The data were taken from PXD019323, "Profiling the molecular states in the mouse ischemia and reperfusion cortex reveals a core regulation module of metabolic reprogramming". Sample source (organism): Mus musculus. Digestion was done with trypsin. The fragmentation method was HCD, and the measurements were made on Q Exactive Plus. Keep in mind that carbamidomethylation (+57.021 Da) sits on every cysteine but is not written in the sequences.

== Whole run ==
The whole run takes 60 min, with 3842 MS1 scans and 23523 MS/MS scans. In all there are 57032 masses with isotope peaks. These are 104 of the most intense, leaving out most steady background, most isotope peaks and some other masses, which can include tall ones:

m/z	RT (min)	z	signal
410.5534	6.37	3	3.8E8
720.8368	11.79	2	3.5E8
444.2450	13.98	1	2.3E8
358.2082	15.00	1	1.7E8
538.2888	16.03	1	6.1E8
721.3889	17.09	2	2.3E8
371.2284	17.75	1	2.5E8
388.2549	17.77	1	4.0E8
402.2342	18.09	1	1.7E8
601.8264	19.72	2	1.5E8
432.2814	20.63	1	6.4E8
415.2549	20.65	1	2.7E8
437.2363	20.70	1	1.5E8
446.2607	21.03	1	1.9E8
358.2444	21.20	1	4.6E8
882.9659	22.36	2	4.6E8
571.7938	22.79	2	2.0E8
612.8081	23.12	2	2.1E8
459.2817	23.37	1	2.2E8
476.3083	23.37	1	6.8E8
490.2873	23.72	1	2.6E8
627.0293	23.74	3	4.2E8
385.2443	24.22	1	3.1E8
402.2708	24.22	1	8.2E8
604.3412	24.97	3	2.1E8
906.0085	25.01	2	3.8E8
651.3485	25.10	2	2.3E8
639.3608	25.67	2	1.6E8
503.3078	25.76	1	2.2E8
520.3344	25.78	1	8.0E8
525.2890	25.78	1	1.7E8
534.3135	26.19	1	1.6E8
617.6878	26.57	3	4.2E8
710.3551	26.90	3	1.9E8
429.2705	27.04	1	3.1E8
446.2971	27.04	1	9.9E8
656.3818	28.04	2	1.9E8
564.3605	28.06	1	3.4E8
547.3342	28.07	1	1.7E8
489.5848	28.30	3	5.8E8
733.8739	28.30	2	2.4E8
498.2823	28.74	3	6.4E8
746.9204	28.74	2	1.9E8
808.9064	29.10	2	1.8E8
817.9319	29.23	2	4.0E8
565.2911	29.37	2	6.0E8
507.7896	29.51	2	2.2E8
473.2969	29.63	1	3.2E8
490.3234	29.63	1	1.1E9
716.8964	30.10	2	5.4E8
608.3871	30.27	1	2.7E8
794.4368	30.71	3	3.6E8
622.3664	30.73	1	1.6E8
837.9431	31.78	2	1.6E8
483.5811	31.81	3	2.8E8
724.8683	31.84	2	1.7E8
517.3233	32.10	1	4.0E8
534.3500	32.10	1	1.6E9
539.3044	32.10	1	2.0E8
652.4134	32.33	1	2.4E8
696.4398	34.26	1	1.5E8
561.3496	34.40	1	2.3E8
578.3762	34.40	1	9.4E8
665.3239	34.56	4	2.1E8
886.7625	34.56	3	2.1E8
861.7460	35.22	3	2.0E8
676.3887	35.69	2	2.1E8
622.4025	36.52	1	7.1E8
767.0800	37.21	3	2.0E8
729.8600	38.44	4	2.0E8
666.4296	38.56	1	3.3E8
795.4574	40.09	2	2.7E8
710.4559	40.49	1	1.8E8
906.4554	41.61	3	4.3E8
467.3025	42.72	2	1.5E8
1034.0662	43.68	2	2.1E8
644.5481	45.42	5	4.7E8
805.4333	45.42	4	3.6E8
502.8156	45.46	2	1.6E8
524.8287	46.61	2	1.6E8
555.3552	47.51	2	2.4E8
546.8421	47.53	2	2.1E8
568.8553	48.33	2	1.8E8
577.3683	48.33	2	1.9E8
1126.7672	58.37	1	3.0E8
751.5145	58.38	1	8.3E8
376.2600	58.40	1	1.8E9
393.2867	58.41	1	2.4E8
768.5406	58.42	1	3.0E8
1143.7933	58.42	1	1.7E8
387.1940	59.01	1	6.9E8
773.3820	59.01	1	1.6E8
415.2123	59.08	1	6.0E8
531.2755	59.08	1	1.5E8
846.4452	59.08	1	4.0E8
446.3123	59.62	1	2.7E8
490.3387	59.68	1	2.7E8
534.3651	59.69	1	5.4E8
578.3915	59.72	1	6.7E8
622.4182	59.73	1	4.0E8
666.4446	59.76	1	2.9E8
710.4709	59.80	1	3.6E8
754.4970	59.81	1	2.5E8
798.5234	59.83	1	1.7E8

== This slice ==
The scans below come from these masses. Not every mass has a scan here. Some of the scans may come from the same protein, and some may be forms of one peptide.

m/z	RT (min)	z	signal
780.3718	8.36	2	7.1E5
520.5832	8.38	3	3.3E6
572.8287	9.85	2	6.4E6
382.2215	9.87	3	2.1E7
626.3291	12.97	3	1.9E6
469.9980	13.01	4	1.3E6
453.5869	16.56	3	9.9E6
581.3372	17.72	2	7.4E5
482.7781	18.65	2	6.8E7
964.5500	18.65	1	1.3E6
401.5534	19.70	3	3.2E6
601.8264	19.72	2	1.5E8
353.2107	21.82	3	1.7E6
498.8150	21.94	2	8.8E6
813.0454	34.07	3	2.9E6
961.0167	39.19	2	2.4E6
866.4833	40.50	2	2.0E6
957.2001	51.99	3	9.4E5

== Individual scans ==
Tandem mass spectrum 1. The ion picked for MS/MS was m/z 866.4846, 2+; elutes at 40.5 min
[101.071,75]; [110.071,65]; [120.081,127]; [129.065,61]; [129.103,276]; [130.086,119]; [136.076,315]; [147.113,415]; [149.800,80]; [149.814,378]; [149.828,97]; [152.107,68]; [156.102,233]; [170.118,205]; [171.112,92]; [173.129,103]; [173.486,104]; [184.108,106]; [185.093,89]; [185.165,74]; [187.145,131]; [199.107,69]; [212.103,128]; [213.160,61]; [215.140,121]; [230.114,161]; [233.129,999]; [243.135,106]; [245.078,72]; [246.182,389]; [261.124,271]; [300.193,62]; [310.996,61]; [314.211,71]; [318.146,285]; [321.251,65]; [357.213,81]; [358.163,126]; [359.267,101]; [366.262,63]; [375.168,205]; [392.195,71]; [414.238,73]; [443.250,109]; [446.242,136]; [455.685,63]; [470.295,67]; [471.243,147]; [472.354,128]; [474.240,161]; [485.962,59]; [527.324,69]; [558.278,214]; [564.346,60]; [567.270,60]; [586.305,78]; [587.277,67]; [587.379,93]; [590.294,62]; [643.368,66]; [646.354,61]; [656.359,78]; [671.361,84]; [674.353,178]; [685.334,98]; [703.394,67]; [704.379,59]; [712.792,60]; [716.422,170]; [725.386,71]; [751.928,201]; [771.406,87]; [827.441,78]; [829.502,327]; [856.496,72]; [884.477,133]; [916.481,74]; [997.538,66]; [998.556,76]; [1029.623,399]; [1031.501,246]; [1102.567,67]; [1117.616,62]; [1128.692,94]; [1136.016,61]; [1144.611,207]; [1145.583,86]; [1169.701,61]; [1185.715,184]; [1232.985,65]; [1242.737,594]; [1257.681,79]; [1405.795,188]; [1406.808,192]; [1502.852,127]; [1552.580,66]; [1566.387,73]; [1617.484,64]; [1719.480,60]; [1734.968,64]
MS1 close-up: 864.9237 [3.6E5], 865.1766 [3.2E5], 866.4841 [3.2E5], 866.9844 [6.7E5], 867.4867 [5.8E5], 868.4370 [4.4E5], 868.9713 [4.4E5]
Candidate sequences:
1. GATPYGGVK[Lactyl]LEDLIVK | highly likely
From: Acetyl-CoA acetyltransferase, mitochondrial (Acat1, Q8QZT1)
What each peak is: 147.113: y(1)+, 246.182: y(2)+, 359.267: y(3)+, 472.354: y(4)+, 587.379: y(5)+, 716.422: y(6)+, 829.502: y(7)+, 1029.623: y(8)+, 1128.692: y(9)+, 1185.715: y(10)+, 1242.737: y(11)+, 1405.795: y(12)+, 703.394: y(12)++, 1502.852: y(13)+, 751.928: y(13)++, 129.065: b(2)+, 230.114: b(3)+, 1145.583: b(11)+, 129.103: y(1)-H2O+, 130.086: y(1)-NH3+, 212.103: b(3)-H2O+, 685.334: b(8)-H2O+, 101.071: a(2)+, 318.146: int. PYG, 357.213: int. GVK[Lactyl], 358.163: int. LED, 375.168: int. PYGG, 414.238: int. GGVK[Lactyl], 443.250: int. K[Lactyl]LE, 470.295: int. GVK[Lactyl]L, 471.243: int. LEDL, 474.240: int. PYGGV, 558.278: int. K[Lactyl]LED, 674.353: int. PYGGVK[Lactyl], 136.076: imm. Y, 1406.808: y(12)+ isotope

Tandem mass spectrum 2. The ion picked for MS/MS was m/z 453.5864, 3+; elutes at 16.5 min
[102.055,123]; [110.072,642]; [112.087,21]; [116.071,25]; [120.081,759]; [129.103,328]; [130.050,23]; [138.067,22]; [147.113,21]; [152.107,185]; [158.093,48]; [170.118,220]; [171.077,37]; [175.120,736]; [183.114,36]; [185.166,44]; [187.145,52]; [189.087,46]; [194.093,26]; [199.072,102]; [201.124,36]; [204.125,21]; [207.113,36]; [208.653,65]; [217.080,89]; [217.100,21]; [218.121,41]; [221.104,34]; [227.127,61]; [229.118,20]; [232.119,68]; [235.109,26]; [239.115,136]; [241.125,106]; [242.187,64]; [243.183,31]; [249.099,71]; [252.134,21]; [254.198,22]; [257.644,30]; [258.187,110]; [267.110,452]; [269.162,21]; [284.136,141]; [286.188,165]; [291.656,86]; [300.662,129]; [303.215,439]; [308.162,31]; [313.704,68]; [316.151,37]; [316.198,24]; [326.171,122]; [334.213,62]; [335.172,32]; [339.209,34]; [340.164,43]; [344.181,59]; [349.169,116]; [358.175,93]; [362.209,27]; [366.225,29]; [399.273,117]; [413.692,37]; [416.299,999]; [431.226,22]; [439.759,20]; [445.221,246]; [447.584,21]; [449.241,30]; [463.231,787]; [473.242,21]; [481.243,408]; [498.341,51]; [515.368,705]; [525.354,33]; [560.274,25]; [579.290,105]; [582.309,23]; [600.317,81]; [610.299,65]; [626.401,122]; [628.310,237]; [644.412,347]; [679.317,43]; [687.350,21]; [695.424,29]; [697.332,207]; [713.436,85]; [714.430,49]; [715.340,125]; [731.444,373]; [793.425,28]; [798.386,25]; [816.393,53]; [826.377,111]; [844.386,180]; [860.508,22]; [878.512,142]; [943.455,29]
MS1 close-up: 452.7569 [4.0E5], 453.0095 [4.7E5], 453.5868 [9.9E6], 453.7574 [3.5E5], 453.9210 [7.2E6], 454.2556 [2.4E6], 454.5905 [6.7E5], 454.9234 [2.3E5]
Candidate sequences:
1. HEK[hydroxyisobutyryl]FSEVLKR | highly likely
From: Creatine kinase B-type (Ckb, Q04447)
What each peak is: 175.120: y(1)+, 303.215: y(2)+, 416.299: y(3)+, 208.653: y(3)++, 515.368: y(4)+, 258.187: y(4)++, 644.412: y(5)+, 731.444: y(6)+, 366.225: y(6)++, 878.512: y(7)+, 439.759: y(7)++, 267.110: b(2)+, 481.243: b(3)+, 241.125: b(3)++, 628.310: b(4)+, 715.340: b(5)+, 358.175: b(5)++, 844.386: b(6)+, 943.455: b(7)+, 158.093: y(1)-NH3+, 286.188: y(2)-NH3+, 399.273: y(3)-NH3+, 498.341: y(4)-NH3+, 626.401: y(5)-H2O+, 313.704: y(5)-H2O++, 713.436: y(6)-H2O+, 860.508: y(7)-H2O+, 249.099: b(2)-H2O+, 463.231: b(3)-H2O+, 232.119: b(3)-H2O++, 610.299: b(4)-H2O+, 697.332: b(5)-H2O+, 349.169: b(5)-H2O++, 826.377: b(6)-H2O+, 413.692: b(6)-H2O++, 239.115: a(2)+, 600.317: a(4)+, 687.350: a(5)+, 816.393: a(6)+, 447.584: precursor-H2O+++, 201.124: int. EV-CO, 207.113: int. FS-CO, 229.118: int. EV, 235.109: int. FS, 242.187: int. LK, 316.151: int. SEV, 326.171: int. EK[hydroxyisobutyryl]-H2O, 334.213: int. K[hydroxyisobutyryl]F-CO, 344.181: int. EK[hydroxyisobutyryl], 362.209: int. K[hydroxyisobutyryl]F, 449.241: int. K[hydroxyisobutyryl]FS, 102.055: imm. E, 110.072: imm. H, 112.087: imm. R-NH3, 120.081: imm. F

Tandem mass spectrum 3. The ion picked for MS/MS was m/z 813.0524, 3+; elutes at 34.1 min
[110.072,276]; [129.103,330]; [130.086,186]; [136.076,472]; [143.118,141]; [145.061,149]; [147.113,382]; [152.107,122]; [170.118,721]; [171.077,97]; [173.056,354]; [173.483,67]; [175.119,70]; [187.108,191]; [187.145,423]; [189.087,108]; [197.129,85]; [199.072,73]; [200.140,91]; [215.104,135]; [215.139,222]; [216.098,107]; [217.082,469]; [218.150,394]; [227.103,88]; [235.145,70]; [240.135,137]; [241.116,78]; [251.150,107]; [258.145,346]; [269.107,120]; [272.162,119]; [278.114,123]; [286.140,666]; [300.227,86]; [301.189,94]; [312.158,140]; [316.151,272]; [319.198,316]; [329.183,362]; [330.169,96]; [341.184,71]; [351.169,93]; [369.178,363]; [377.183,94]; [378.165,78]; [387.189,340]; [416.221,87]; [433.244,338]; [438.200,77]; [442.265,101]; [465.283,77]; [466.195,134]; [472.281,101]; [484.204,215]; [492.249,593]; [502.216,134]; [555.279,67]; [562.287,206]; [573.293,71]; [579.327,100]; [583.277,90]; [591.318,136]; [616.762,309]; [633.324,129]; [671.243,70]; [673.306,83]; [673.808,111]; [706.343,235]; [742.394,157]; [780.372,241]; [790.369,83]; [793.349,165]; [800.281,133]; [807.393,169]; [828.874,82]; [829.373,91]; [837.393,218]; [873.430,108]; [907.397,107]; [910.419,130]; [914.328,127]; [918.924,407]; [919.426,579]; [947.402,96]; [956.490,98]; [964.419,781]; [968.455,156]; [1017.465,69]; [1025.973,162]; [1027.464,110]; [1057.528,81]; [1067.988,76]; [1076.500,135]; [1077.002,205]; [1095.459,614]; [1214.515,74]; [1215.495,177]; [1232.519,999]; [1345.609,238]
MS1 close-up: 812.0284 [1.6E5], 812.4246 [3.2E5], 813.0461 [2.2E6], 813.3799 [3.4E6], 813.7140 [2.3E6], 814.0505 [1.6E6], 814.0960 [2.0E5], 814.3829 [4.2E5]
Candidate sequences:
1. DGLTDVYNK[hydroxyisobutyryl]IHMGNCAENTAK | highly likely
From: Acetyl-CoA acetyltransferase, mitochondrial (Acat1, Q8QZT1)
What each peak is: 147.113: y(1)+, 218.150: y(2)+, 319.198: y(3)+, 433.244: y(4)+, 562.287: y(5)+, 633.324: y(6)+, 793.349: y(7)+, 907.397: y(8)+, 964.419: y(9)+, 1095.459: y(10)+, 1232.519: y(11)+, 616.762: y(11)++, 1345.609: y(12)+, 673.306: y(12)++, 780.372: y(13)++, 837.393: y(14)++, 918.924: y(15)++, 968.455: y(16)++, 1025.973: y(17)++, 1076.500: y(18)++, 173.056: b(2)+, 286.140: b(3)+, 387.189: b(4)+, 502.216: b(5)+, 129.103: y(1)-H2O+, 130.086: y(1)-NH3+, 200.140: y(2)-H2O+, 301.189: y(3)-H2O+, 1214.515: y(11)-H2O+, 1215.495: y(11)-NH3+, 828.874: y(14)-NH3++, 910.419: y(15)-NH3++, 1017.465: y(17)-NH3++, 1067.988: y(18)-NH3++, 369.178: b(4)-H2O+, 484.204: b(5)-H2O+, 583.277: b(6)-H2O+, 145.061: a(2)+, 258.145: a(3)+, 187.108: int. DV-CO, 187.145: int. LT-CO, 189.087: int. TD-CO, 197.129: int. LT-H2O, 199.072: int. TD-H2O, 215.104: int. DV, 215.139: int. LT, 216.098: int. NT, 217.082: int. TD, 251.150: int. IH, 269.107: int. HM, 272.162: int. GLT, 278.114: int. YN, 312.158: int. LTD-H2O, 316.151: int. TDV, 329.183: int. NK[hydroxyisobutyryl], 330.169: int. LTD, 377.183: int. VYN, 378.165: int. DVY, 442.265: int. NK[hydroxyisobutyryl]I, 465.283: int. K[hydroxyisobutyryl]IH, 492.249: int. YNK[hydroxyisobutyryl], 579.327: int. NK[hydroxyisobutyryl]IH, 591.318: int. VYNK[hydroxyisobutyryl], 110.072: imm. H, 136.076: imm. Y, 673.808: y(12)++ isotope, 829.373: y(14)-NH3++ isotope, 919.426: y(15)++ isotope, 1077.002: y(18)++ isotope

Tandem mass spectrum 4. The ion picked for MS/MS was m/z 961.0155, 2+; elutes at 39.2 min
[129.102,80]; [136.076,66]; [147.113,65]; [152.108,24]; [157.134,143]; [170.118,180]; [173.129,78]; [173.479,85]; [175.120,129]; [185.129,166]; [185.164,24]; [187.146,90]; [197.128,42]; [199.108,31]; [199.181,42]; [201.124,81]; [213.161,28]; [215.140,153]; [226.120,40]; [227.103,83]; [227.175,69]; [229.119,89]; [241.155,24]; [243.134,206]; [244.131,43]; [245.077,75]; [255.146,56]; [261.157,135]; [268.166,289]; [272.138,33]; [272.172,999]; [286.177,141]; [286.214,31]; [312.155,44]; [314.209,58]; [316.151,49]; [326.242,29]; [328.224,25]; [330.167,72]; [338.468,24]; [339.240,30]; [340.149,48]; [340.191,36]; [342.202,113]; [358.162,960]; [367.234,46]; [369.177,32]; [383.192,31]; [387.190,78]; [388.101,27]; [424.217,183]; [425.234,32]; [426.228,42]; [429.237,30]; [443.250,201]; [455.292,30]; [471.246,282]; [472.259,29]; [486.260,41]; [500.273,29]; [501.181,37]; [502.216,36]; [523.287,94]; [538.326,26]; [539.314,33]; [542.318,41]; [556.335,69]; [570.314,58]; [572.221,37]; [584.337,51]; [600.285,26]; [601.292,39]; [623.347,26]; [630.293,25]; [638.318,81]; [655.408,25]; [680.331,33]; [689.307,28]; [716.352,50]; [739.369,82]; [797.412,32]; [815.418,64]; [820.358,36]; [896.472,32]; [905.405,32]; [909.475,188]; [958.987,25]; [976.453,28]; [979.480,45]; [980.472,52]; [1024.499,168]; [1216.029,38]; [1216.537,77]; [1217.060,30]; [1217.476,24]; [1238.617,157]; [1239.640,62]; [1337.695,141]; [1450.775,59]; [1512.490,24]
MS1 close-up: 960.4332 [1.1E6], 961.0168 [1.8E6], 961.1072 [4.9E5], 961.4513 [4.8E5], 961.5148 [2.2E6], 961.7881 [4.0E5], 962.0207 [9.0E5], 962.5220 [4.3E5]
Candidate sequences:
1. LEDLIVK[hydroxyisobutyryl]DGLTDVYNK | highly likely
From: Acetyl-CoA acetyltransferase, mitochondrial (Acat1, Q8QZT1)
What each peak is: 147.113: y(1)+, 261.157: y(2)+, 424.217: y(3)+, 523.287: y(4)+, 638.318: y(5)+, 739.369: y(6)+, 909.475: y(8)+, 1024.499: y(9)+, 1238.617: y(10)+, 1337.695: y(11)+, 1450.775: y(12)+, 243.134: b(2)+, 358.162: b(3)+, 471.246: b(4)+, 584.337: b(5)+, 129.102: y(1)-H2O+, 244.131: y(2)-NH3+, 340.149: b(3)-H2O+, 215.140: a(2)+, 330.167: a(3)+, 443.250: a(4)+, 556.335: a(5)+, 316.151: int. TDV, 326.242: int. LIV, 342.202: int. DLI, 387.190: int. K[hydroxyisobutyryl]DG, 429.237: int. VK[hydroxyisobutyryl]D, 486.260: int. VK[hydroxyisobutyryl]DG, 500.273: int. K[hydroxyisobutyryl]DGL, 542.318: int. IVK[hydroxyisobutyryl]D, 136.076: imm. Y

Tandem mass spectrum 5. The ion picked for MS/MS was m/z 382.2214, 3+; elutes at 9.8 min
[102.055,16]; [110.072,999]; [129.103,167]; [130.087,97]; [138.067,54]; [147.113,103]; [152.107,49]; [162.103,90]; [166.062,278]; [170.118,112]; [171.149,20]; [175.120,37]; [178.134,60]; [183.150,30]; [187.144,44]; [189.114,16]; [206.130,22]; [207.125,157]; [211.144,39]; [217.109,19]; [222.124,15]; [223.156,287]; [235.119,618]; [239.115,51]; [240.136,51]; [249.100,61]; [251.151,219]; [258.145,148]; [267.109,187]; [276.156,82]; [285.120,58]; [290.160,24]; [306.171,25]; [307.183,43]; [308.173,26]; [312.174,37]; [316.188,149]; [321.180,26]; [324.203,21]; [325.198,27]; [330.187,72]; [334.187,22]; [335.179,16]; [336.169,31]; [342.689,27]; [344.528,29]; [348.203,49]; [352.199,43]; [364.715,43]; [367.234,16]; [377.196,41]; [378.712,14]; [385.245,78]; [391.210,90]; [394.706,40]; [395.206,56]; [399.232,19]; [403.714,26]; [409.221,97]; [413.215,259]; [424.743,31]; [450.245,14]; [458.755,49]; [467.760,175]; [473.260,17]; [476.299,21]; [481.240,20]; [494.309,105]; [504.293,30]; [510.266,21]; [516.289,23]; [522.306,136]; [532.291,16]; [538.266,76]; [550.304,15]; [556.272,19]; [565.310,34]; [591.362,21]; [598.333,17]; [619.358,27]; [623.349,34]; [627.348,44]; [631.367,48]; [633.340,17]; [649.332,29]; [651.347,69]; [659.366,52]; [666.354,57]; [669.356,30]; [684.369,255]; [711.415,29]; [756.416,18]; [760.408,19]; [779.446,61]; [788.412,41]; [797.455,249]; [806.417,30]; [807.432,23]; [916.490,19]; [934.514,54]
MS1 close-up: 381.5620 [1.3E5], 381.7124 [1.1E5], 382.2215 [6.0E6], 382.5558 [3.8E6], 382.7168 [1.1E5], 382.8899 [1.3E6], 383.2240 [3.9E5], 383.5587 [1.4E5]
Candidate sequences:
1. LPHLGK[hydroxyisobutyryl]HEK | highly likely
From: Creatine kinase B-type (Ckb, Q04447)
What each peak is: 147.113: y(1)+, 276.156: y(2)+, 413.215: y(3)+, 627.348: y(4)+, 684.369: y(5)+, 342.689: y(5)++, 797.455: y(6)+, 399.232: y(6)++, 934.514: y(7)+, 467.760: y(7)++, 312.174: y(7)+++, 516.289: y(8)++, 344.528: y(8)+++, 211.144: b(2)+, 348.203: b(3)+, 129.103: y(1)-H2O+, 130.087: y(1)-NH3+, 258.145: y(2)-H2O+, 395.206: y(3)-H2O+, 666.354: y(5)-H2O+, 779.446: y(6)-H2O+, 458.755: y(7)-H2O++, 183.150: a(2)+, 308.173: int. HLG, 385.245: int. LGK[hydroxyisobutyryl], 409.221: int. GK[hydroxyisobutyryl]H, 481.240: int. K[hydroxyisobutyryl]HE, 522.306: int. HLGK[hydroxyisobutyryl], 538.266: int. GK[hydroxyisobutyryl]HE, 619.358: int. PHLGK[hydroxyisobutyryl], 756.416: int. PHLGK[hydroxyisobutyryl]H, 102.055: imm. E, 110.072: imm. H

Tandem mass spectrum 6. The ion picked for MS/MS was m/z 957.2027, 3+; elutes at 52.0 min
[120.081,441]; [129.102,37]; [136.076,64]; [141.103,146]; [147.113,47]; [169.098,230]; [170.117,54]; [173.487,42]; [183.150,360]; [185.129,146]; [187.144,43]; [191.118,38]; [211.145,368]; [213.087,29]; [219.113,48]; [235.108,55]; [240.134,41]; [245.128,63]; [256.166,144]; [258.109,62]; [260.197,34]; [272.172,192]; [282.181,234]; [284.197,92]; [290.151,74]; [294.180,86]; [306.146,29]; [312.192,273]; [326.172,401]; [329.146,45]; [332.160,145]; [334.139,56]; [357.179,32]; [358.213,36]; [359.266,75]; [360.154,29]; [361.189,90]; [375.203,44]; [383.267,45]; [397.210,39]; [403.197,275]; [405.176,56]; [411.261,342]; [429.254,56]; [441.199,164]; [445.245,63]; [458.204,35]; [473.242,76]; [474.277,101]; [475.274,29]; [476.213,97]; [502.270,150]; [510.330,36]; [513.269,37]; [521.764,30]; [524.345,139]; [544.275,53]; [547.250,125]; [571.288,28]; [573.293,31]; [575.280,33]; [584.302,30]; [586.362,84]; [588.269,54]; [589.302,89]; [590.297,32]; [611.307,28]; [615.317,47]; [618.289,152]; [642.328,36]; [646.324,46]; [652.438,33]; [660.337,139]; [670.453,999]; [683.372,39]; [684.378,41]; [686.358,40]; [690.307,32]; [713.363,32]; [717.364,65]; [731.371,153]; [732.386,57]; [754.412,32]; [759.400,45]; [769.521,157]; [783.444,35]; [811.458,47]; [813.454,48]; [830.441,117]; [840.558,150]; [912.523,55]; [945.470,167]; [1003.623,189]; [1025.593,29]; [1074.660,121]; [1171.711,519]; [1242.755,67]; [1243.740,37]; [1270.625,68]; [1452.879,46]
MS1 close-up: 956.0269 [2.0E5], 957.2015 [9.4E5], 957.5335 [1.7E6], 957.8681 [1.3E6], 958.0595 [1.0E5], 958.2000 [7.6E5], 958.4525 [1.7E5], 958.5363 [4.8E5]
Candidate sequences:
1. IAAFADAAVDPIDFPLAPAYAVPK[hydroxyisobutyryl]VLK | highly likely
From: Acetyl-CoA acetyltransferase, mitochondrial (Acat1, Q8QZT1)
What each peak is: 147.113: y(1)+, 260.197: y(2)+, 359.266: y(3)+, 670.453: y(5)+, 769.521: y(6)+, 840.558: y(7)+, 1003.623: y(8)+, 1074.660: y(9)+, 1171.711: y(10)+, 586.362: y(10)++, 1242.755: y(11)+, 1452.879: y(13)+, 185.129: b(2)+, 256.166: b(3)+, 474.277: b(5)+, 589.302: b(6)+, 660.337: b(7)+, 731.371: b(8)+, 830.441: b(9)+, 945.470: b(10)+, 1270.625: b(13)+, 129.102: y(1)-H2O+, 571.288: b(6)-H2O+, 642.328: b(7)-H2O+, 713.363: b(8)-H2O+, 240.134: int. APA, 258.109: int. ADA, 282.181: int. PLA, 290.151: int. AAF, 306.146: int. AYA, 326.172: int. DPI, 329.146: int. ADAA, 332.160: int. PAY, 334.139: int. FAD, 357.179: int. DAAV, 358.213: int. FPL, 360.154: int. DFP, 361.189: int. AAFA, 403.197: int. APAY, 405.176: int. AFAD, 411.261: int. VPK[hydroxyisobutyryl], 429.254: int. FPLA, 441.199: int. DPID, 473.242: int. PIDF, 502.270: int. PAYAV, 510.330: int. VPK[hydroxyisobutyryl]V, 524.345: int. PK[hydroxyisobutyryl]VL, 120.081: imm. F, 136.076: imm. Y

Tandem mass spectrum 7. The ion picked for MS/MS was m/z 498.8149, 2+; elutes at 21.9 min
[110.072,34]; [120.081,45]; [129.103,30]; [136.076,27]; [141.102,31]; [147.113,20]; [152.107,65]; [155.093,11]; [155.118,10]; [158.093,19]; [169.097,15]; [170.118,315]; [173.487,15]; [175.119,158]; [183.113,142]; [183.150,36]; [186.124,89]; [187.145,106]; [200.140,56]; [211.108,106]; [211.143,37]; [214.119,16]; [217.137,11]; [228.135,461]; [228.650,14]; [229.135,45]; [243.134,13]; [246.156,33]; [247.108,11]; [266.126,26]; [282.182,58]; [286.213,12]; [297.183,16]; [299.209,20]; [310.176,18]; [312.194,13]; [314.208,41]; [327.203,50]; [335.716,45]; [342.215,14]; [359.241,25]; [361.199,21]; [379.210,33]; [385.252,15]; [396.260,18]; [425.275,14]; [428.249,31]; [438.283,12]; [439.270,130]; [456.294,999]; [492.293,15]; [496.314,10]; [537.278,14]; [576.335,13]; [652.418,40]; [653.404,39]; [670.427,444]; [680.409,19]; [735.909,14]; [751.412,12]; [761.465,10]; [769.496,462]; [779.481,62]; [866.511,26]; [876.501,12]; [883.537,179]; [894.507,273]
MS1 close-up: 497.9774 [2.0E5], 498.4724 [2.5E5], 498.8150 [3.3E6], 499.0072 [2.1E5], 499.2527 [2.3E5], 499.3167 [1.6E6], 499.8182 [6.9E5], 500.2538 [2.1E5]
Candidate sequences:
1. LNVK[hydroxyisobutyryl]PLAR | highly likely
From: Acetyl-CoA acetyltransferase, mitochondrial (Acat1, Q8QZT1)
What each peak is: 175.119: y(1)+, 246.156: y(2)+, 359.241: y(3)+, 456.294: y(4)+, 228.650: y(4)++, 670.427: y(5)+, 335.716: y(5)++, 769.496: y(6)+, 385.252: y(6)++, 883.537: y(7)+, 228.135: b(2)+, 327.203: b(3)+, 158.093: y(1)-NH3+, 342.215: y(3)-NH3+, 438.283: y(4)-H2O+, 439.270: y(4)-NH3+, 653.404: y(5)-NH3+, 866.511: y(7)-NH3+, 211.108: b(2)-NH3+, 310.176: b(3)-NH3+, 200.140: a(2)+, 299.209: a(3)+, 183.150: int. PL-CO, 186.124: int. NV-CO, 211.143: int. PL, 214.119: int. NV, 282.182: int. PLA, 286.213: int. VK[hydroxyisobutyryl]-CO, 312.194: int. K[hydroxyisobutyryl]P, 314.208: int. VK[hydroxyisobutyryl], 425.275: int. K[hydroxyisobutyryl]PL, 428.249: int. NVK[hydroxyisobutyryl], 496.314: int. K[hydroxyisobutyryl]PLA

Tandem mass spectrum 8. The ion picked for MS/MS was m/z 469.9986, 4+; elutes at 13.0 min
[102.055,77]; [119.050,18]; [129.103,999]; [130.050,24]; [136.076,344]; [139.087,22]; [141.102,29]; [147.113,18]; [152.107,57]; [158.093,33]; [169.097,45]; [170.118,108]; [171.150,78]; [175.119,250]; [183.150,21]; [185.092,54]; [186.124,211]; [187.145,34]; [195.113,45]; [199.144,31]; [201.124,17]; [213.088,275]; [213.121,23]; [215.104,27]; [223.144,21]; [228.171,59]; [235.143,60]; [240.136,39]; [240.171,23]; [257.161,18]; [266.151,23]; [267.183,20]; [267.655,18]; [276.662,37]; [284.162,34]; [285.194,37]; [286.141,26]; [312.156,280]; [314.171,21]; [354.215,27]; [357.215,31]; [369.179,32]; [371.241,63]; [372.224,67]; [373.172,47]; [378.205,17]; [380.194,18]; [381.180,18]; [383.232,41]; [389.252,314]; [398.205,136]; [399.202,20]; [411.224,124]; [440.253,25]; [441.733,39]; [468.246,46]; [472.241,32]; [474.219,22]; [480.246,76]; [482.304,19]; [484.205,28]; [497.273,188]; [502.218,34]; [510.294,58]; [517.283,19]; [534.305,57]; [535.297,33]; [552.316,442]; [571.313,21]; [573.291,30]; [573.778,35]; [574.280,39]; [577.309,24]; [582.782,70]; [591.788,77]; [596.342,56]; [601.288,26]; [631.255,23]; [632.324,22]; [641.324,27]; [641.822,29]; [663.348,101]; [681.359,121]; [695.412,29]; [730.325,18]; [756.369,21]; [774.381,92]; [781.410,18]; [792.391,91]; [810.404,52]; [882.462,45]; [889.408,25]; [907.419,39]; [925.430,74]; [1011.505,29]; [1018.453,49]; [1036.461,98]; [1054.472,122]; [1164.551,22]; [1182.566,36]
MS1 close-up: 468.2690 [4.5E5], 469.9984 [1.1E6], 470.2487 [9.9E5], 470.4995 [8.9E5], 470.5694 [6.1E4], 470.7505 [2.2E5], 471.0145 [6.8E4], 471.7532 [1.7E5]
Candidate sequences:
1. GKPDVVVKEDEEYK[hydroxyisobutyryl]R | highly likely
From: Acetyl-CoA acetyltransferase, mitochondrial (Acat1, Q8QZT1)
What each peak is: 175.119: y(1)+, 389.252: y(2)+, 552.316: y(3)+, 276.662: y(3)++, 681.359: y(4)+, 810.404: y(5)+, 925.430: y(6)+, 1054.472: y(7)+, 1182.566: y(8)+, 591.788: y(8)++, 641.324: y(9)++, 186.124: b(2)+, 398.205: b(4)+, 497.273: b(5)+, 596.342: b(6)+, 695.412: b(7)+, 158.093: y(1)-NH3+, 371.241: y(2)-H2O+, 372.224: y(2)-NH3+, 534.305: y(3)-H2O+, 663.348: y(4)-H2O+, 792.391: y(5)-H2O+, 907.419: y(6)-H2O+, 1036.461: y(7)-H2O+, 1164.551: y(8)-H2O+, 582.782: y(8)-H2O++, 169.097: b(2)-NH3+, 266.151: b(3)-NH3+, 380.194: b(4)-H2O+, 381.180: b(4)-NH3+, 480.246: b(5)-NH3+, 240.136: b(5)-H2O++, 171.150: int. VV-CO, 185.092: int. PD-CO, 199.144: int. VV, 213.088: int. PD, 215.104: int. DV, 228.171: int. VK, 312.156: int. PDV, 314.171: int. DVV, 357.215: int. VKE, 373.172: int. KED, 378.205: int. YK[hydroxyisobutyryl], 411.224: int. PDVV, 440.253: int. KPDV, 472.241: int. VKED, 502.218: int. KEDE, 510.294: int. PDVVV, 102.055: imm. E, 136.076: imm. Y, 641.822: y(9)++ isotope

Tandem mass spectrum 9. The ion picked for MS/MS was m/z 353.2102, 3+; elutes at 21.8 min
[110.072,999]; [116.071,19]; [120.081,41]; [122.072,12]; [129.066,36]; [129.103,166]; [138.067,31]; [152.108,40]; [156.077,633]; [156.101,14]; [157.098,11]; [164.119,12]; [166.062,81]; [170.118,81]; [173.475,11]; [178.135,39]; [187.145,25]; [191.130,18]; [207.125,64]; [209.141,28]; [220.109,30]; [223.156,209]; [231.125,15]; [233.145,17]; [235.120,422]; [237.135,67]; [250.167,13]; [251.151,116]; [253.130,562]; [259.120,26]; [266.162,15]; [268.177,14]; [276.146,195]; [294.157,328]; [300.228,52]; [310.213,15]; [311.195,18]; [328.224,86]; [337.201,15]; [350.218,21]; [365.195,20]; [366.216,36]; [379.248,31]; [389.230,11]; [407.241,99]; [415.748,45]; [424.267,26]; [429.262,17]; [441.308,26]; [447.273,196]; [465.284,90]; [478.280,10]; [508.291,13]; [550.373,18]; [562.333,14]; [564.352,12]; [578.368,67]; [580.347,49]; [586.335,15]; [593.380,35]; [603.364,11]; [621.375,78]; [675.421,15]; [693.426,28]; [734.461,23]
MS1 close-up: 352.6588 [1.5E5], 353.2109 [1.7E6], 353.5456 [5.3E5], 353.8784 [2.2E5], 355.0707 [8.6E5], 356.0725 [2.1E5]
Candidate sequences:
1. AGVHIK[hydroxyisobutyryl]LPH | highly likely
From: Creatine kinase B-type (Ckb, Q04447)
What each peak is: 156.077: y(1)+, 253.130: y(2)+, 366.216: y(3)+, 580.347: y(4)+, 693.426: y(5)+, 415.748: y(6)++, 465.284: y(7)++, 129.066: b(2)+, 365.195: b(4)+, 478.280: b(5)+, 138.067: y(1)-H2O+, 235.120: y(2)-H2O+, 562.333: y(4)-H2O+, 337.201: a(4)+, 129.103: int. GV-CO, 157.098: int. GV, 209.141: int. VH-CO, 223.156: int. HI-CO, 237.135: int. VH, 251.151: int. HI, 294.157: int. GVH, 300.228: int. IK[hydroxyisobutyryl]-CO, 328.224: int. IK[hydroxyisobutyryl], 350.218: int. VHI, 407.241: int. GVHI, 441.308: int. IK[hydroxyisobutyryl]L, 564.352: int. VHIK[hydroxyisobutyryl], 578.368: int. HIK[hydroxyisobutyryl]L, 110.072: imm. H

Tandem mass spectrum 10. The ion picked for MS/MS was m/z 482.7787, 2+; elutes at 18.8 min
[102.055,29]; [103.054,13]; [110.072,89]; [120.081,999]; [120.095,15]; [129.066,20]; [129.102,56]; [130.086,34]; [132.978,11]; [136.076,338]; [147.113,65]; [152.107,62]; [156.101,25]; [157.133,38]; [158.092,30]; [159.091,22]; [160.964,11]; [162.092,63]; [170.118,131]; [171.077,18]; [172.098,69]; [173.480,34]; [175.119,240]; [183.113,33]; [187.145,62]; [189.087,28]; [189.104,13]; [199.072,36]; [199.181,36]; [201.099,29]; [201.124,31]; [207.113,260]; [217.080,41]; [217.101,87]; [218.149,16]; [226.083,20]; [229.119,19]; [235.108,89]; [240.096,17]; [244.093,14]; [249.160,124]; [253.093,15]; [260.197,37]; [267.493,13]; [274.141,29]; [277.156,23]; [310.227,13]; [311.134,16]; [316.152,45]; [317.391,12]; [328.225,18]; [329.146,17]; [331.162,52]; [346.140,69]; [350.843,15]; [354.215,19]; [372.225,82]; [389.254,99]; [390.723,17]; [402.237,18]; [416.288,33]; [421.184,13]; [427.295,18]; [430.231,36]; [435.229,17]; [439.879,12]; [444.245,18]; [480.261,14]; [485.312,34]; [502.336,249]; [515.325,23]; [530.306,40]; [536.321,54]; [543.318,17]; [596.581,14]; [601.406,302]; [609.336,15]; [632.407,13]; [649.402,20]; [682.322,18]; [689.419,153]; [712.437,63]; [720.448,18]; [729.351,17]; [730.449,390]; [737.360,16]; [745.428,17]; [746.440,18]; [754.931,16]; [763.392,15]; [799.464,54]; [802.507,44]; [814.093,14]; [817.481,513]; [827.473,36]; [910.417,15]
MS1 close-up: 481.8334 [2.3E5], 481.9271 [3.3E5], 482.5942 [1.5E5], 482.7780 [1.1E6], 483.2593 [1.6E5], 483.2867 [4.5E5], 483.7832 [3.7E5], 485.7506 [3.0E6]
Candidate sequences:
1. FSEVLK[hydroxyisobutyryl]R | highly likely
From: Creatine kinase B-type (Ckb, Q04447)
What each peak is: 175.119: y(1)+, 389.254: y(2)+, 502.336: y(3)+, 601.406: y(4)+, 730.449: y(5)+, 817.481: y(6)+, 235.108: b(2)+, 158.092: y(1)-NH3+, 372.225: y(2)-NH3+, 485.312: y(3)-NH3+, 712.437: y(5)-H2O+, 799.464: y(6)-H2O+, 346.140: b(3)-H2O+, 207.113: a(2)+, 201.124: int. EV-CO, 229.119: int. EV, 316.152: int. SEV, 328.225: int. LK[hydroxyisobutyryl], 427.295: int. VLK[hydroxyisobutyryl], 102.055: imm. E, 120.081: imm. F

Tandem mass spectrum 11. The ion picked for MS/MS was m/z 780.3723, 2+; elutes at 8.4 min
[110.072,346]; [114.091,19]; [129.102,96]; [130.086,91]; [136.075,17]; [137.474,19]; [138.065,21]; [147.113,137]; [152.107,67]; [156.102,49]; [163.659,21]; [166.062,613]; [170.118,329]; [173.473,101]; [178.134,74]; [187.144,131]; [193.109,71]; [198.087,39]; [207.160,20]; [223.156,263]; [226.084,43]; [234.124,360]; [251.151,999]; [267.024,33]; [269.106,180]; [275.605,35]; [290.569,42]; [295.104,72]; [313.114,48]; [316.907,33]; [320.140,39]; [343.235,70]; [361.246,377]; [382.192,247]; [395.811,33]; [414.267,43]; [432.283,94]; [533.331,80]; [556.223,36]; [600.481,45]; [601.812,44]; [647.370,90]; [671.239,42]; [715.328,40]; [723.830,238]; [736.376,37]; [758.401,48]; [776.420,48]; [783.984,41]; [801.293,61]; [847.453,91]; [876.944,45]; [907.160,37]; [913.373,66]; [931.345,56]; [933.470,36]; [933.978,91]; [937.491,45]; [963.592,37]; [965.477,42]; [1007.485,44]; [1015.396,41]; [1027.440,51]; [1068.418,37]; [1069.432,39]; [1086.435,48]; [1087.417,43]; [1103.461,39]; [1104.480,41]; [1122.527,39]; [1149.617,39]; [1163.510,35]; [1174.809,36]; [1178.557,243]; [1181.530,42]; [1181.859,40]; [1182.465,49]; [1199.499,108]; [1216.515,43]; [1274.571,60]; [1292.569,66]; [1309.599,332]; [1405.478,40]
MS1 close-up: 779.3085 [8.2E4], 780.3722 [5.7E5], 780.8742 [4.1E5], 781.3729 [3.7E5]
Candidate sequences:
1. IHMGNCAENTAK[hydroxyisobutyryl]K | highly likely
From: Acetyl-CoA acetyltransferase, mitochondrial (Acat1, Q8QZT1)
What each peak is: 147.113: y(1)+, 361.246: y(2)+, 432.283: y(3)+, 533.331: y(4)+, 647.370: y(5)+, 776.420: y(6)+, 847.453: y(7)+, 1007.485: y(8)+, 1178.557: y(10)+, 1309.599: y(11)+, 723.830: y(12)++, 251.151: b(2)+, 382.192: b(3)+, 913.373: b(8)+, 1199.499: b(11)+, 129.102: y(1)-H2O+, 130.086: y(1)-NH3+, 343.235: y(2)-H2O+, 758.401: y(6)-H2O+, 1292.569: y(11)-NH3+, 556.223: b(10)-NH3++, 1182.465: b(11)-NH3+, 223.156: a(2)+, 269.106: int. HM, 110.072: imm. H

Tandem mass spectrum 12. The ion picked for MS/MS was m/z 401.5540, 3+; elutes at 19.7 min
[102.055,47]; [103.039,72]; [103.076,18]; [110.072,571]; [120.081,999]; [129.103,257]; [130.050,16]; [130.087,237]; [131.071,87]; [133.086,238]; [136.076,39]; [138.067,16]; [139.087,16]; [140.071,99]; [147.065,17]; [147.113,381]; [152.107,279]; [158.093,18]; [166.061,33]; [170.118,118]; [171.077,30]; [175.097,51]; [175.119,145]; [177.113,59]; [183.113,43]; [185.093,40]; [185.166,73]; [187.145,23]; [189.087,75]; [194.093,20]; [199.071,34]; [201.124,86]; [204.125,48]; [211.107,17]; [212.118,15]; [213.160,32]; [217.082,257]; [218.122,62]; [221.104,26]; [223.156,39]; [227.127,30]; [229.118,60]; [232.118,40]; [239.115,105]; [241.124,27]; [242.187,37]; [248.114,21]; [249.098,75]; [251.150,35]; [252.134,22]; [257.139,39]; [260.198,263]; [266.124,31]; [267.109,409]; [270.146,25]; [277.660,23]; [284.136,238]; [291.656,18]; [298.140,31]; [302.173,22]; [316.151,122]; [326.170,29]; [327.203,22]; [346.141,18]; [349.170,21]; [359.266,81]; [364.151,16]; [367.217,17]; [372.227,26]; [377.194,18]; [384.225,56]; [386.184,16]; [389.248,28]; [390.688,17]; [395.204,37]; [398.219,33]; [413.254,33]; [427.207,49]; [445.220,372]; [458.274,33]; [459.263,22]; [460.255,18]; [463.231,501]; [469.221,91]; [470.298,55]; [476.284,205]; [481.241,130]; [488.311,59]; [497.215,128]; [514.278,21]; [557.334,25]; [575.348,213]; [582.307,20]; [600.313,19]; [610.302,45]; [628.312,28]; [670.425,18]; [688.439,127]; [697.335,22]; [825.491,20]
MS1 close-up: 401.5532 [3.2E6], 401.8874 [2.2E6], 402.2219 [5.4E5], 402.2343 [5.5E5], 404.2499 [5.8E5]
Relative to scan 2, the neutral mass is about 156.10 Da lighter. Shared peaks include scan 2's b(2)+, b(3)+, b(3)++ and b(4)+. Moved by the same mass: scan 2's y(2)+ to 147.113 (y(1)+ here), y(3)+ to 260.198 (y(2)+ here), y(4)+ to 359.266 (y(3)+ here), y(5)+ to 488.311 (y(4)+ here), y(6)+ to 575.348 (y(5)+ here).
Candidate sequences:
1. HEK[hydroxyisobutyryl]FSEVLK | highly likely
From: Creatine kinase B-type (Ckb, Q04447)
What each peak is: 147.113: y(1)+, 260.198: y(2)+, 359.266: y(3)+, 488.311: y(4)+, 575.348: y(5)+, 267.109: b(2)+, 481.241: b(3)+, 241.124: b(3)++, 628.312: b(4)+, 129.103: y(1)-H2O+, 130.087: y(1)-NH3+, 242.187: y(2)-H2O+, 470.298: y(4)-H2O+, 557.334: y(5)-H2O+, 249.098: b(2)-H2O+, 463.231: b(3)-H2O+, 232.118: b(3)-H2O++, 610.302: b(4)-H2O+, 697.335: b(5)-H2O+, 349.170: b(5)-H2O++, 239.115: a(2)+, 600.313: a(4)+, 185.166: int. VL-CO, 189.087: int. SE-CO, 199.071: int. SE-H2O, 201.124: int. EV-CO, 211.107: int. EV-H2O, 213.160: int. VL, 217.082: int. SE, 229.118: int. EV, 298.140: int. SEV-H2O, 316.151: int. SEV, 346.141: int. FSE-H2O, 364.151: int. FSE, 102.055: imm. E, 110.072: imm. H, 120.081: imm. F

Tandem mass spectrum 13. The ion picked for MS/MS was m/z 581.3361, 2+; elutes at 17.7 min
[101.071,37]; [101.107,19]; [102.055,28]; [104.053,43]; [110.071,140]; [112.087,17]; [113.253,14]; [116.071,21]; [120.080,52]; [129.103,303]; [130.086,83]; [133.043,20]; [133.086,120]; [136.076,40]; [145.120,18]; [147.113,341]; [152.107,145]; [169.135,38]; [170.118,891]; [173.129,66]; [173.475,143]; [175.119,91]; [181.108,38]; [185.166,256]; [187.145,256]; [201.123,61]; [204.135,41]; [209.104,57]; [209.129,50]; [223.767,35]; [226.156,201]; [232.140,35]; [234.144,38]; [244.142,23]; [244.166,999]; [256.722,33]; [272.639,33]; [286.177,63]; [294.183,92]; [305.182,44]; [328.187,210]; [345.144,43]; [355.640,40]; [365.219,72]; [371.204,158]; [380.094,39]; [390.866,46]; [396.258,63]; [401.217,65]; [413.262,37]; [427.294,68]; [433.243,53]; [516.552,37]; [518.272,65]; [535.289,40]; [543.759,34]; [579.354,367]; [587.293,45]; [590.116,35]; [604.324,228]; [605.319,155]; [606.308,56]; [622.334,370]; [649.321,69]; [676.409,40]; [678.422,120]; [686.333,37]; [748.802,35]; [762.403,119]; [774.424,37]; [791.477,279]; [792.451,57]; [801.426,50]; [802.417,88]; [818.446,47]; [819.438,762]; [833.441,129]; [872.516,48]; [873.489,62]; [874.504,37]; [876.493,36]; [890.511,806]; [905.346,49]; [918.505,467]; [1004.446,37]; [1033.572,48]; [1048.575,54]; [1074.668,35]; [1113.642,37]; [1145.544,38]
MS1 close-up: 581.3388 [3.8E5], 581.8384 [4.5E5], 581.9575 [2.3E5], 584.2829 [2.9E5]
Candidate sequences:
1. RVDFSK[hydroxyisobutyryl]VPK | highly likely
From: Acetyl-CoA acetyltransferase, mitochondrial (Acat1, Q8QZT1)
What each peak is: 147.113: y(1)+, 244.166: y(2)+, 371.204: b(3)+, 518.272: b(4)+, 819.438: b(6)+, 918.505: b(7)+, 129.103: y(1)-H2O+, 130.086: y(1)-NH3+, 226.156: y(2)-H2O+, 587.293: b(5)-H2O+, 801.426: b(6)-H2O+, 802.417: b(6)-NH3+, 401.217: b(6)-H2O++, 890.511: a(7)+, 101.107: imm. K, 112.087: imm. R-NH3, 120.080: imm. F

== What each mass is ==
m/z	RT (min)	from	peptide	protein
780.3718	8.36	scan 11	IHMGNCAENTAK[hydroxyisobutyryl]K	Acat1
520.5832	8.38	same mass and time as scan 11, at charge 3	IHMGNCAENTAK[hydroxyisobutyryl]K	Acat1
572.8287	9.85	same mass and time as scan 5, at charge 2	LPHLGK[hydroxyisobutyryl]HEK	Ckb
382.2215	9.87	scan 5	LPHLGK[hydroxyisobutyryl]HEK	Ckb
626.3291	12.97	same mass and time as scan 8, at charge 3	GKPDVVVKEDEEYK[hydroxyisobutyryl]R	Acat1
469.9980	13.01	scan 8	GKPDVVVKEDEEYK[hydroxyisobutyryl]R	Acat1
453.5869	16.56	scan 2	HEK[hydroxyisobutyryl]FSEVLKR	Ckb
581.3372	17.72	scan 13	RVDFSK[hydroxyisobutyryl]VPK	Acat1
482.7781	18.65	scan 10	FSEVLK[hydroxyisobutyryl]R	Ckb
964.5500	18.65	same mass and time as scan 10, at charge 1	FSEVLK[hydroxyisobutyryl]R	Ckb
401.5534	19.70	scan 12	HEK[hydroxyisobutyryl]FSEVLK	Ckb
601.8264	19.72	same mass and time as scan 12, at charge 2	HEK[hydroxyisobutyryl]FSEVLK	Ckb
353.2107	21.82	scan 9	AGVHIK[hydroxyisobutyryl]LPH	Ckb
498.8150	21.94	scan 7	LNVK[hydroxyisobutyryl]PLAR	Acat1
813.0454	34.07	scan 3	DGLTDVYNK[hydroxyisobutyryl]IHMGNCAENTAK	Acat1
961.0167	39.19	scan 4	LEDLIVK[hydroxyisobutyryl]DGLTDVYNK	Acat1
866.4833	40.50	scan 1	GATPYGGVK[Lactyl]LEDLIVK	Acat1
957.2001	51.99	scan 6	IAAFADAAVDPIDFPLAPAYAVPK[hydroxyisobutyryl]VLK	Acat1

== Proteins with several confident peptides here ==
- Scans 1, 3, 4, 6, 7, 8, 11 and 13: 8 peptides of Acetyl-CoA acetyltransferase, mitochondrial (Acat1, Q8QZT1). These scans cover residues 163-200, 241-263 and 301-335 of its 424 residues.
- Scans 2, 5, 9, 10 and 12: 5 peptides of Creatine kinase B-type (Ckb, Q04447). These scans cover residues 293-314 of its 381 residues.